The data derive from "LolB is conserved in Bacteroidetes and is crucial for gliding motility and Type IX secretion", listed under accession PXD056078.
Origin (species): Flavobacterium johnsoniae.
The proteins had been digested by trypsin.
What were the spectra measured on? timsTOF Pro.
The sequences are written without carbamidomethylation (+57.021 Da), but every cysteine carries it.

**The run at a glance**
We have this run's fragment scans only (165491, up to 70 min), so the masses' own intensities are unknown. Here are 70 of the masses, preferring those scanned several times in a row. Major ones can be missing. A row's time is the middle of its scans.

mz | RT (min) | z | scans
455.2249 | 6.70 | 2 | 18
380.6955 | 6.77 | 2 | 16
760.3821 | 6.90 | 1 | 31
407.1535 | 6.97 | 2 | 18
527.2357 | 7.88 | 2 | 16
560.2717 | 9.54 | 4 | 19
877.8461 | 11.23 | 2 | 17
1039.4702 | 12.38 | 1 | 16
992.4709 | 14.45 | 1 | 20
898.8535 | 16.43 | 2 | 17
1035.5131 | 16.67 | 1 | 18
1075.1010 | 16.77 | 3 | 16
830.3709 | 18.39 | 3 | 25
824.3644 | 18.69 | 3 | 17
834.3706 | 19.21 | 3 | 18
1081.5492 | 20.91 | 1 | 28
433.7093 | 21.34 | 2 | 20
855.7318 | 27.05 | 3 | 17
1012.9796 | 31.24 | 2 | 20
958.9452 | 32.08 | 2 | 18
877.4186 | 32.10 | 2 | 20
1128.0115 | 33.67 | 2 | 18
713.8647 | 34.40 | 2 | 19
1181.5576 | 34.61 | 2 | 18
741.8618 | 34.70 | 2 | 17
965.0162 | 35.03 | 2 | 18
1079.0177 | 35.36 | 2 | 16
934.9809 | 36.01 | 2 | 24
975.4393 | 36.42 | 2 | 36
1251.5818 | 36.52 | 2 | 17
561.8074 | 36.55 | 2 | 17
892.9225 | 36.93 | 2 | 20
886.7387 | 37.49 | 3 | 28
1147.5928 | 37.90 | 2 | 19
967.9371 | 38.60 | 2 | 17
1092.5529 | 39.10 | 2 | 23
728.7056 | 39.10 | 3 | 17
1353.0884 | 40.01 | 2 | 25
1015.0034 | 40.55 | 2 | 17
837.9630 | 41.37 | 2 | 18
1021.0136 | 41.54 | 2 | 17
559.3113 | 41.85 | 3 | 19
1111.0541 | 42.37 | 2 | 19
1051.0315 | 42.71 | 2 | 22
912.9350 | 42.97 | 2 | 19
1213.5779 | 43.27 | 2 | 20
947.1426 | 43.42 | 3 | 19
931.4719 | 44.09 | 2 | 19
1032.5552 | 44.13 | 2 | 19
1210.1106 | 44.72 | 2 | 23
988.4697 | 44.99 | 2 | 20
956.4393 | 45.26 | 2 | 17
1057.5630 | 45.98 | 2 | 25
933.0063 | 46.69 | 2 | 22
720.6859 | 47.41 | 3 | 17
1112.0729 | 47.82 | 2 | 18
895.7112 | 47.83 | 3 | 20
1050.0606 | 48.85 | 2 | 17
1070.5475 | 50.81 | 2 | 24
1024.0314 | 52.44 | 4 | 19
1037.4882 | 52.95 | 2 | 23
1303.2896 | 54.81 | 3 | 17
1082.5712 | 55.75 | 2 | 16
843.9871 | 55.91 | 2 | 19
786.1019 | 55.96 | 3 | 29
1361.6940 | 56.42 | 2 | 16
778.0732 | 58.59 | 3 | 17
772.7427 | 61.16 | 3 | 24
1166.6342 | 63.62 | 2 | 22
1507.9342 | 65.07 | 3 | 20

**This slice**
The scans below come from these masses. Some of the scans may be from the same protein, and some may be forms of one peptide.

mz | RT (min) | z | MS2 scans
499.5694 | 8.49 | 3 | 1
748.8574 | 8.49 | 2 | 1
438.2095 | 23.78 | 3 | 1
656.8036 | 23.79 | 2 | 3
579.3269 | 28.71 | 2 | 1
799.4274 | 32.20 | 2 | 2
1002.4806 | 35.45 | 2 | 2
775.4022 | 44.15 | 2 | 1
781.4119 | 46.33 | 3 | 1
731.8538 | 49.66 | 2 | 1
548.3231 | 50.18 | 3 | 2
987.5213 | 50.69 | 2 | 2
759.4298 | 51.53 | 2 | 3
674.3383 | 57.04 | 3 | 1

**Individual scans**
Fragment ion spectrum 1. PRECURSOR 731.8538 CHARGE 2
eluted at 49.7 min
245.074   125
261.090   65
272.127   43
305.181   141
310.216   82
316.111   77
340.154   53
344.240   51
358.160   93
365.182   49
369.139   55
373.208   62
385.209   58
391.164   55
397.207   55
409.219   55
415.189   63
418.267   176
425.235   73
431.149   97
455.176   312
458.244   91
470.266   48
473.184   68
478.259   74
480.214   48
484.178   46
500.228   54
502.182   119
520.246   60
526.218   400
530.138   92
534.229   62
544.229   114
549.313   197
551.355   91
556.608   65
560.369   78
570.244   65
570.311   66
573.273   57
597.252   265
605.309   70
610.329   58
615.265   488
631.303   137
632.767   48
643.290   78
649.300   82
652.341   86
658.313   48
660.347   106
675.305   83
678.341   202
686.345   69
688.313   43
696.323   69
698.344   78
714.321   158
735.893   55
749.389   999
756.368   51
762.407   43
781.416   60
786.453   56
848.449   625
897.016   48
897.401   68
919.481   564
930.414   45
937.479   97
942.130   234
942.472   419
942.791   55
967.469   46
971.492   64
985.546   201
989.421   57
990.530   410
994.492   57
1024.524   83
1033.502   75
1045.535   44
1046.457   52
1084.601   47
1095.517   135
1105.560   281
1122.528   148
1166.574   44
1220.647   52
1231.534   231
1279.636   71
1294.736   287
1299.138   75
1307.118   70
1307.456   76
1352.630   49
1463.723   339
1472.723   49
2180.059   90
Putative IDs:
1. EDLDAAVAEMLASK, almost certain
Source protein: Acetolactate synthase (SAMN05444388_110124, A0A1M5ST43)
Explained peaks:
245.07 b2
261.09 EM internal
305.18 y3
340.15 b3-H2O
358.16 b3
418.27 y4
455.18 b4-H2O
473.18 b4
526.22 b5-H2O
544.23 b5
549.31 y5
597.25 b6-H2O
615.27 b6
660.35 y6-H2O
678.34 y6
696.32 b7-H2O
714.32 b7
749.39 y7
848.45 y8
919.48 y9
990.53 y10
1105.56 y11

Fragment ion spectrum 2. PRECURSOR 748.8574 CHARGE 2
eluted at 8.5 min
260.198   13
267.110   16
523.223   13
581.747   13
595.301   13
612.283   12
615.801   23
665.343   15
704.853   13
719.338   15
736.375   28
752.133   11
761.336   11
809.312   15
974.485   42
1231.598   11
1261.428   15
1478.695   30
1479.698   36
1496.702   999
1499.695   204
Putative IDs:
1. HEQGATHAAQGYAR, highly likely
Source protein: Acetolactate synthase (SAMN05444388_110124, A0A1M5ST43)
Explained peaks:
267.11 b2
523.22 b5
615.80 y12²⁺
665.34 y6
719.34 y7-NH3
736.38 y7
761.34 b7
974.49 y9
1496.70 prec

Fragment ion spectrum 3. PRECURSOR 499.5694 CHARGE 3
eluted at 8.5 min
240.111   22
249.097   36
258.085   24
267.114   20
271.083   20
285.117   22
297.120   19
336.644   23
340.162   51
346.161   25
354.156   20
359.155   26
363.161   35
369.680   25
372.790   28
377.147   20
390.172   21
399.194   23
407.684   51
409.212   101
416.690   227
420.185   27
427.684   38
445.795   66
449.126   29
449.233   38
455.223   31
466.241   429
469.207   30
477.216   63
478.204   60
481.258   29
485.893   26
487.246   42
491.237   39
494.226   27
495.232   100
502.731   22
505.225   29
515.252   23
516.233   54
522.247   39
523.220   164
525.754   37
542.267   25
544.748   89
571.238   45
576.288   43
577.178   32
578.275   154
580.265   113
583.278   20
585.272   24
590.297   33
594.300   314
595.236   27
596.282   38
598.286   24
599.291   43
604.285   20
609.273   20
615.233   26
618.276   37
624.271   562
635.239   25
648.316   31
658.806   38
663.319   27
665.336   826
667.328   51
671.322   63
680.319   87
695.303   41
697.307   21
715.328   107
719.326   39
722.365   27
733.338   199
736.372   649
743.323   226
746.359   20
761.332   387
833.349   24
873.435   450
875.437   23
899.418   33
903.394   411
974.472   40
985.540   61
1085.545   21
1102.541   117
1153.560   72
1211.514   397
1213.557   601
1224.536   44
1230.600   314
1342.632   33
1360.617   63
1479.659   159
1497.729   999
Same neutral mass as scan 2, at another charge and at about the same time. The peaks in common include scan 2's b2, b5, b7, y6, y7 and y9.
Putative IDs:
1. HEQGATHAAQGYAR, almost certain
Source protein: Acetolactate synthase (SAMN05444388_110124, A0A1M5ST43)
Explained peaks:
249.10 b2-H2O
267.11 b2
407.68 b8-H2O²⁺
409.21 y3
416.69 b8²⁺
420.19 AQGY internal
466.24 y4
495.23 a5
505.23 b5-H2O
516.23 b10²⁺
523.22 b5
544.75 b11²⁺
594.30 y5
596.28 a6
624.27 b6
648.32 y6-NH3
665.34 y6
671.32 y13-H2O²⁺
680.32 y13²⁺
733.34 a7
736.37 y7
743.32 b7-H2O
761.33 b7
873.44 y8
903.39 b9
974.47 y9
1102.54 y11
1213.56 y12-NH3
1230.60 y12
1342.63 y13-NH3

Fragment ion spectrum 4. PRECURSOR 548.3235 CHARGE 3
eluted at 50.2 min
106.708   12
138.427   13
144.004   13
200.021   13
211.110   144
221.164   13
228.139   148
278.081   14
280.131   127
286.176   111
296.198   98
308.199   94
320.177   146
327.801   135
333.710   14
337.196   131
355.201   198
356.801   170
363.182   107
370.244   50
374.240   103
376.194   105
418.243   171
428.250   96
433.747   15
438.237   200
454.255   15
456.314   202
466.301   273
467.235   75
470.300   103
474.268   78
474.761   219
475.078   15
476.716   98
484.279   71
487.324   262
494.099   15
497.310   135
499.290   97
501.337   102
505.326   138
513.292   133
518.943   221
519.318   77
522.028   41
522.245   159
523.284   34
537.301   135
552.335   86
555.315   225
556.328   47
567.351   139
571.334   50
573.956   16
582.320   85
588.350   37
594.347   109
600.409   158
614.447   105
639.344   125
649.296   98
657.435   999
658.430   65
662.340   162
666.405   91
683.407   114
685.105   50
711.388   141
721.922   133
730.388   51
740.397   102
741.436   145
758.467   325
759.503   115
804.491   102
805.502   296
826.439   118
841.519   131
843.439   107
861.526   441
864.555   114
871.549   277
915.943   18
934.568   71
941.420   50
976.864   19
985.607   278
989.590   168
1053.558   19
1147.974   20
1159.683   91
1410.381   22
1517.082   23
Putative IDs: unidentified

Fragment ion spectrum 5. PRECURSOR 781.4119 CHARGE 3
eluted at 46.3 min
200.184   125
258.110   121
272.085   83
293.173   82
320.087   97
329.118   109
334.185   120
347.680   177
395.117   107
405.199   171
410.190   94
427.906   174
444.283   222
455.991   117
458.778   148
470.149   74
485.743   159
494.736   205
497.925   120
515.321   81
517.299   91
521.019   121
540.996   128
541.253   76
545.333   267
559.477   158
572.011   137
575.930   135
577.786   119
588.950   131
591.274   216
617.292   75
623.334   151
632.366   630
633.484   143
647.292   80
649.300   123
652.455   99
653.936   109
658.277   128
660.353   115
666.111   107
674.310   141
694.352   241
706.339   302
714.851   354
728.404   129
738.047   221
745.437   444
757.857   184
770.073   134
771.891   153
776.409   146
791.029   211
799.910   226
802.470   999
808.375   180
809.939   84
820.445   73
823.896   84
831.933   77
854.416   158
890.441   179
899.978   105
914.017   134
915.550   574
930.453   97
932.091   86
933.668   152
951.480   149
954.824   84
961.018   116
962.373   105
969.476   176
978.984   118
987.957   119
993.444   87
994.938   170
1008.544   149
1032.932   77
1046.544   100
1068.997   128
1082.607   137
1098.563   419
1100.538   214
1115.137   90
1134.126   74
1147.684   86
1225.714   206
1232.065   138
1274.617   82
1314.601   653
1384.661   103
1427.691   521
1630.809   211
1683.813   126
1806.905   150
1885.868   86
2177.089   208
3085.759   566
Putative IDs:
1. HLLGSDAFQETDIIGISTPVTK, almost certain
Source protein: Acetolactate synthase (SAMN05444388_110124, A0A1M5ST43)
Explained peaks:
347.68 b7²⁺
444.28 y4
541.25 b10-NH3²⁺
545.33 y5
591.27 b11-H2O²⁺
632.37 y6
649.30 b12-NH3²⁺
694.35 b7
745.44 y7
802.47 y8
890.44 b17-H2O²⁺
915.55 y9
951.48 b9-H2O
969.48 b9
1046.54 y20²⁺
1098.56 b21²⁺
1314.60 b12
1427.69 b13

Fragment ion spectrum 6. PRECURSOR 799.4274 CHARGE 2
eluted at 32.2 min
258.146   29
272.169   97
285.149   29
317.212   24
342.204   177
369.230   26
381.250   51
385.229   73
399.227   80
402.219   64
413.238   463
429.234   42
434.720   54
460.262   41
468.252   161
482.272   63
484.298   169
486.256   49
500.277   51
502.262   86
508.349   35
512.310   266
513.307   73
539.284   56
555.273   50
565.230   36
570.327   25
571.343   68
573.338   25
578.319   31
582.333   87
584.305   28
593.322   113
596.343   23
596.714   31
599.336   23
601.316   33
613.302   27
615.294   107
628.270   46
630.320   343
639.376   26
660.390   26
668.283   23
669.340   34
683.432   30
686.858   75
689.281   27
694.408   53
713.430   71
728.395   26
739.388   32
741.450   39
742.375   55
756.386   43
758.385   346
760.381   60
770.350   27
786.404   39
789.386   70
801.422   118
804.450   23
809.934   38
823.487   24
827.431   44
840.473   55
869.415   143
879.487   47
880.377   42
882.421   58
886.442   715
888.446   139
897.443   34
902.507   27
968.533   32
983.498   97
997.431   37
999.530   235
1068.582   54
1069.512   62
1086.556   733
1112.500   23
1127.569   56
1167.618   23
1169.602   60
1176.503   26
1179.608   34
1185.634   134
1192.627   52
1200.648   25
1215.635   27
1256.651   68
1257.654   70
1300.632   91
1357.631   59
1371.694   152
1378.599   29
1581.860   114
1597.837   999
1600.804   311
Putative IDs:
1. LIDAVSLQQQTEPR, almost certain
Source protein: Ribosomal RNA large subunit methyltransferase F (rlmF, A5FHX5)
Explained peaks:
258.15 AVS internal
272.17 y2
342.20 b3
399.23 IDAV internal
413.24 b4
434.72 y7-H2O²⁺
502.26 y4
512.31 b5
571.34 a6
584.31 y10-H2O²⁺
593.32 y10²⁺
599.34 b6
613.30 y5-NH3
630.32 y5
694.41 b7-H2O
758.39 y6
840.47 b8
869.42 y7-NH3
886.44 y7
968.53 b9
999.53 y8
1069.51 y9-NH3
1086.56 y9
1167.62 y10-H2O
1185.63 y10
1256.65 y11
1257.65 y11 iso1
1371.69 y12

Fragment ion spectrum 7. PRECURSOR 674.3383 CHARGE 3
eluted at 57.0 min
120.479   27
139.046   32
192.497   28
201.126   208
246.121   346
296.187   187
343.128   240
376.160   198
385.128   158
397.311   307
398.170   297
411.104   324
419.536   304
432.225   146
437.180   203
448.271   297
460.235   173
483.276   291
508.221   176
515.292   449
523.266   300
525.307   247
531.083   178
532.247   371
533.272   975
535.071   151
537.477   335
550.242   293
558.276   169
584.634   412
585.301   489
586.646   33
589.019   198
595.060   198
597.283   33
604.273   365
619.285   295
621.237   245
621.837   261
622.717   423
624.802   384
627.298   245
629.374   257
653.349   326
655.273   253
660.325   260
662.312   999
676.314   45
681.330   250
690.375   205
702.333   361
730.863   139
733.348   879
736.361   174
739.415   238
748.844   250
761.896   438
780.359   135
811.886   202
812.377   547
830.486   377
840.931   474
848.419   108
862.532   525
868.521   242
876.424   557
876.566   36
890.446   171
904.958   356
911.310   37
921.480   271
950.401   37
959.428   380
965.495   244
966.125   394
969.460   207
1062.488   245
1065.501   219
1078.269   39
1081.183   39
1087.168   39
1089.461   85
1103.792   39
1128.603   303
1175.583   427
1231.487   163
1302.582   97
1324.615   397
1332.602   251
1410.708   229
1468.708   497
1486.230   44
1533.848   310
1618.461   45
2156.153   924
Putative IDs:
1. ADYIHYLADLLAETNNGK, highly likely
Source protein: Ribosomal RNA large subunit methyltransferase F (rlmF, A5FHX5)
Explained peaks:
432.23 y4
533.27 y5
662.31 y6
733.35 y7
876.42 b7
1062.49 b9
1175.58 b10

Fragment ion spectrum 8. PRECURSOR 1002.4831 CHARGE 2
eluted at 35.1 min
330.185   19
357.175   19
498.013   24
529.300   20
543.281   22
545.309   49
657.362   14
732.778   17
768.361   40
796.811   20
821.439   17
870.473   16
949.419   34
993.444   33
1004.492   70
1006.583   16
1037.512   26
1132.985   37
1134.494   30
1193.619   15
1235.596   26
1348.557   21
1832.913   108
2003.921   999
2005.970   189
Putative IDs:
1. GDAIIVSDVGQHQMFACR, about even
Source protein: Acetolactate synthase (SAMN05444388_110124, A0A1M5ST43), if the peptide is right
Explained peaks:
357.18 b4
870.47 b9
949.42 y7
1037.51 b11-H2O
1134.49 y9

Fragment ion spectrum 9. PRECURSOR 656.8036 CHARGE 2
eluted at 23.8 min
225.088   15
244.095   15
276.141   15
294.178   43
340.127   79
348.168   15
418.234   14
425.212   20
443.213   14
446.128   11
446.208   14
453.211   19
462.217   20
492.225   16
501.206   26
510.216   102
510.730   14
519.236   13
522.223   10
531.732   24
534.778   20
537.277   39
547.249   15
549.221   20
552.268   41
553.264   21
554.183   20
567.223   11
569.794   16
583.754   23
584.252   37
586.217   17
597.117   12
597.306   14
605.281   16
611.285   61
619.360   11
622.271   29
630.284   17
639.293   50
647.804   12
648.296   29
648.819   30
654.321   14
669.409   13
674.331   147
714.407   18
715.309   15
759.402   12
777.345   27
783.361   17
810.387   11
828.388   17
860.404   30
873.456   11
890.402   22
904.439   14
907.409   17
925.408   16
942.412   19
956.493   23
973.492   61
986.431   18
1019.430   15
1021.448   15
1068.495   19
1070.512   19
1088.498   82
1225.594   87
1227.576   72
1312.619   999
Putative IDs:
1. SHDLWHNEFK, almost certain
Source protein: Acetolactate synthase (SAMN05444388_110124, A0A1M5ST43)
Explained peaks:
294.18 y2
340.13 b3
453.21 b4
501.21 b8-H2O²⁺
510.22 b8²⁺
537.28 y4
583.75 b9²⁺
639.29 b5
647.80 prec-H2O²⁺
648.30 prec-NH3²⁺
674.33 y5
860.40 y6
890.40 b7
973.49 y7
1019.43 b8
1070.51 y8-H2O
1088.50 y8
1225.59 y9
1312.62 prec

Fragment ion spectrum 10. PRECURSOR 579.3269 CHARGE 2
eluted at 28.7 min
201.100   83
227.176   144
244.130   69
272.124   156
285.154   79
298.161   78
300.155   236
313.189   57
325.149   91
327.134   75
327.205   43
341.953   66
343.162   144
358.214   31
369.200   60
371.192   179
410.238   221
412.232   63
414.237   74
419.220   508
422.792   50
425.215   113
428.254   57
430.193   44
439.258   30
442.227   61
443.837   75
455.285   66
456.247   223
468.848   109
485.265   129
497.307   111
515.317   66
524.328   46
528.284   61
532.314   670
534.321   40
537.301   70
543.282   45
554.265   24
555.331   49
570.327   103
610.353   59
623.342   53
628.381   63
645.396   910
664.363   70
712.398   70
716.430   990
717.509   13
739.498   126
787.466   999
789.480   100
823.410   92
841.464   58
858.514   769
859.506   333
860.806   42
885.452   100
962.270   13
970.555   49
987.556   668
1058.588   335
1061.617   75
Putative IDs:
1. VAEAAALINSAK, almost certain
Source protein: Acetolactate synthase (SAMN05444388_110124, A0A1M5ST43)
Explained peaks:
227.18 LI internal
272.12 AEA internal
300.16 b3
327.21 AAAL internal
343.16 AEAA internal
371.19 b4
414.24 a5
419.22 y4
442.23 b5
485.27 y10-H2O²⁺
532.31 y5
570.33 prec-H2O²⁺
645.40 y6
716.43 y7
787.47 y8
841.46 y9-NH3
858.51 y9
987.56 y10
1058.59 y11

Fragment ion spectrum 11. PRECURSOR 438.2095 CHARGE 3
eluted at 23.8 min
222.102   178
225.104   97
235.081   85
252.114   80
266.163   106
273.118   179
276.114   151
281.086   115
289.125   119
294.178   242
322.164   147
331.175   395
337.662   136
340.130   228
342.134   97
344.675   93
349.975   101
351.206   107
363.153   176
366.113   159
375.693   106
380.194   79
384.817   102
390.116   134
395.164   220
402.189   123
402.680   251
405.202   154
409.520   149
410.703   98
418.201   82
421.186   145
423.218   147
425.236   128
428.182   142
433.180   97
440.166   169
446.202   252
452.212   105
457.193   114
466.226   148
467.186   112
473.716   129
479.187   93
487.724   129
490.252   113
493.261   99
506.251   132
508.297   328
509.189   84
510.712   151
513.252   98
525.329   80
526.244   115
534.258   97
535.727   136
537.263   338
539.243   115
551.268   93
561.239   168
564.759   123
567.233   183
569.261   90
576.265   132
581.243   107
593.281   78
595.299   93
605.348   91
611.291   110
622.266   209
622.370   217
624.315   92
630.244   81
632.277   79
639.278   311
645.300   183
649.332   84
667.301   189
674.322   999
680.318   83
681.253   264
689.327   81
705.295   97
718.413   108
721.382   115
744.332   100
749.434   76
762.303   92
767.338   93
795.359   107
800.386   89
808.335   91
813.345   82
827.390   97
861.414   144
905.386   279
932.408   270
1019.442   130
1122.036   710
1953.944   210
The same neutral mass as scan 9, in a different charge state and at about the same time. Recurring here: that scan's b3, b5, b8, y2 and y5.
Putative IDs:
1. SHDLWHNEFK, almost certain
Source protein: Acetolactate synthase (SAMN05444388_110124, A0A1M5ST43)
Explained peaks:
294.18 y2
337.66 y5²⁺
340.13 b3
405.20 y3-H2O
423.22 y3
537.26 y4
611.29 a5
639.28 b5
674.32 y5
1019.44 b8

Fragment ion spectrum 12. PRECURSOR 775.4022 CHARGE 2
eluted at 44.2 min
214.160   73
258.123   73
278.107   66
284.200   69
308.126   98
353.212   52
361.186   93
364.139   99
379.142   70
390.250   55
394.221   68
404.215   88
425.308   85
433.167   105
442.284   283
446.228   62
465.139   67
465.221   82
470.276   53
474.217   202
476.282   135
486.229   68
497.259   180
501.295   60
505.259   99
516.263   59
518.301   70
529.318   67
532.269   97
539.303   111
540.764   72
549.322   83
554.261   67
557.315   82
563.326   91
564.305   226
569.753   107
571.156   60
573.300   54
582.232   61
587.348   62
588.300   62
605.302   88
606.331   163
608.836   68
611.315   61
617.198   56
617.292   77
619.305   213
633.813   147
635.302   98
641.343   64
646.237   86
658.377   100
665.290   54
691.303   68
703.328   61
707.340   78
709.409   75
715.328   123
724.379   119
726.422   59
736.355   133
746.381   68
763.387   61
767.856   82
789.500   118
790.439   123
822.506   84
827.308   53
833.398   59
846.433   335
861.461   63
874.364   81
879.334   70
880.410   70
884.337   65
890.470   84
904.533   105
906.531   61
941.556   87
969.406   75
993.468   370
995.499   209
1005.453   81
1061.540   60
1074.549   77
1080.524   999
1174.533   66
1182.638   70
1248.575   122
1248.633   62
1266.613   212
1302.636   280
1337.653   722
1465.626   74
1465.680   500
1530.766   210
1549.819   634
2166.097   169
Putative IDs:
1. IVAWSFLNNTEQK, almost certain
Source protein: Ribosomal RNA large subunit methyltransferase F (rlmF, A5FHX5)
Explained peaks:
284.20 b3
404.22 y3
442.28 a4
470.28 b4
497.26 y8²⁺
505.26 y4
529.32 a5
539.30 b5-H2O
540.76 y9²⁺
557.32 b5
619.31 y5
633.81 y10²⁺
715.33 y6-H2O
846.43 y7
1080.52 y9
1266.61 y10
1337.65 y11

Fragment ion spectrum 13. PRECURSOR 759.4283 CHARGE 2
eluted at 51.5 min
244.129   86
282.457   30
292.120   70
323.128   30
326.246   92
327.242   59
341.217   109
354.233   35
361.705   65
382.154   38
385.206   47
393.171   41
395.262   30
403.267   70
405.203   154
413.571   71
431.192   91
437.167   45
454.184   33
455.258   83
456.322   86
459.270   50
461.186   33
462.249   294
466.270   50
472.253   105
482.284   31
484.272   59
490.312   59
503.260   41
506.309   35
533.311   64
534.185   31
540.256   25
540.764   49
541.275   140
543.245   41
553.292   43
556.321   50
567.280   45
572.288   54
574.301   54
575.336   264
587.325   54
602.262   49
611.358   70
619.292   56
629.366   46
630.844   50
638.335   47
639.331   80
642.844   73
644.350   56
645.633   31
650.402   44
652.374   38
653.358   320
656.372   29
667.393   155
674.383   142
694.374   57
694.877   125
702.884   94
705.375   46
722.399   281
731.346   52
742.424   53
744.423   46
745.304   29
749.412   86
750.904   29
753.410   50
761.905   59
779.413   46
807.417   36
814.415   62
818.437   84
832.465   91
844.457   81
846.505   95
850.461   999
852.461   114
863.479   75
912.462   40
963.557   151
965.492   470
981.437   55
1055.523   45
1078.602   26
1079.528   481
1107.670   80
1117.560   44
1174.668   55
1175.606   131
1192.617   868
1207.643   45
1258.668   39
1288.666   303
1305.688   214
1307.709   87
Putative IDs:
1. IVILNNEFLGMVR, almost certain
Source protein: Acetolactate synthase (SAMN05444388_110124, A0A1M5ST43)
Explained peaks:
326.25 b3
341.22 ILN internal
361.71 y6²⁺
462.25 y4
575.34 y5
644.35 y11-H2O²⁺
653.36 y11²⁺
694.37 y12-NH3²⁺
702.88 y12²⁺
705.38 y6-NH3
722.40 y6
750.90 prec-NH3²⁺
965.49 y8
1079.53 y9
1175.61 y10-NH3
1192.62 y10
1288.67 y11-NH3
1305.69 y11

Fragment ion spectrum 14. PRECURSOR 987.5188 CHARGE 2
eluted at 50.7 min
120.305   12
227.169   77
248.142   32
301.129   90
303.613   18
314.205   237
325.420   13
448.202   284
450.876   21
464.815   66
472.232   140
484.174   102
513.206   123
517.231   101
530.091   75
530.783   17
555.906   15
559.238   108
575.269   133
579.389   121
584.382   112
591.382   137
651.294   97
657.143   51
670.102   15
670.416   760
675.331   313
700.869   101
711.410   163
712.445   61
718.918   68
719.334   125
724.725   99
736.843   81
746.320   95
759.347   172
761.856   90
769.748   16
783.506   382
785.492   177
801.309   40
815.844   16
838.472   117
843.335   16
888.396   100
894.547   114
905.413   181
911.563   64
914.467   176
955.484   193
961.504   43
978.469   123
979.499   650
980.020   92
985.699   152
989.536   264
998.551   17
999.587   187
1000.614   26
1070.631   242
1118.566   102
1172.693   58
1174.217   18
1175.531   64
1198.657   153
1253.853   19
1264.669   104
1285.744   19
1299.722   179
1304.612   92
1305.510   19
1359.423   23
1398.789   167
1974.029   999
Putative IDs:
1. WNFQVTEASQIPEIIAK, almost certain
Source protein: Acetolactate synthase (SAMN05444388_110124, A0A1M5ST43)
Explained peaks:
301.13 b2
314.21 y3-NH3
448.20 b3
559.24 b4-NH3
670.42 y6
675.33 b5
759.35 b6-NH3
783.51 y7
888.40 b7-NH3
894.55 y8-NH3
905.41 b7
911.56 y8
1198.66 y11
1299.72 y12
1304.61 b11
1398.79 y13
1974.03 prec

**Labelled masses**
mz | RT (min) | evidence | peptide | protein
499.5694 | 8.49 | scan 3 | HEQGATHAAQGYAR | Acetolactate synthase (A0A1M5ST43)
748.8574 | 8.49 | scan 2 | HEQGATHAAQGYAR | Acetolactate synthase (A0A1M5ST43)
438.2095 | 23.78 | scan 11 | SHDLWHNEFK | Acetolactate synthase (A0A1M5ST43)
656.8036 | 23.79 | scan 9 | SHDLWHNEFK | Acetolactate synthase (A0A1M5ST43)
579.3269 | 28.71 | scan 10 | VAEAAALINSAK | Acetolactate synthase (A0A1M5ST43)
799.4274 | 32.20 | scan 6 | LIDAVSLQQQTEPR | rlmF
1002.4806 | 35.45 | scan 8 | GDAIIVSDVGQHQMFACR (uncertain) | Acetolactate synthase (A0A1M5ST43), if the peptide is right
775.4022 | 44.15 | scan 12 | IVAWSFLNNTEQK | rlmF
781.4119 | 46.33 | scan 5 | HLLGSDAFQETDIIGISTPVTK | Acetolactate synthase (A0A1M5ST43)
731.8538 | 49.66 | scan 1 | EDLDAAVAEMLASK | Acetolactate synthase (A0A1M5ST43)
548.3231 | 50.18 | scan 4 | unknown | -
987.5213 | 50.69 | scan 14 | WNFQVTEASQIPEIIAK | Acetolactate synthase (A0A1M5ST43)
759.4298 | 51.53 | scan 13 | IVILNNEFLGMVR | Acetolactate synthase (A0A1M5ST43)
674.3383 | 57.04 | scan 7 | ADYIHYLADLLAETNNGK | rlmF

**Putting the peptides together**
- Scans 1, 2, 3, 5, 9, 10, 11, 13 and 14: 7 peptides of Acetolactate synthase (SAMN05444388_110124, A0A1M5ST43). These scans cover residues 53-66, 109-147, 197-208, 340-349, 469-481 and 520-533 of its 564 residues. Scan 8 may belong here too.
- Scans 6, 7 and 12: 3 peptides of Ribosomal RNA large subunit methyltransferase F (rlmF, A5FHX5). These scans cover residues 88-105, 160-173 and 300-312 of its 316 residues.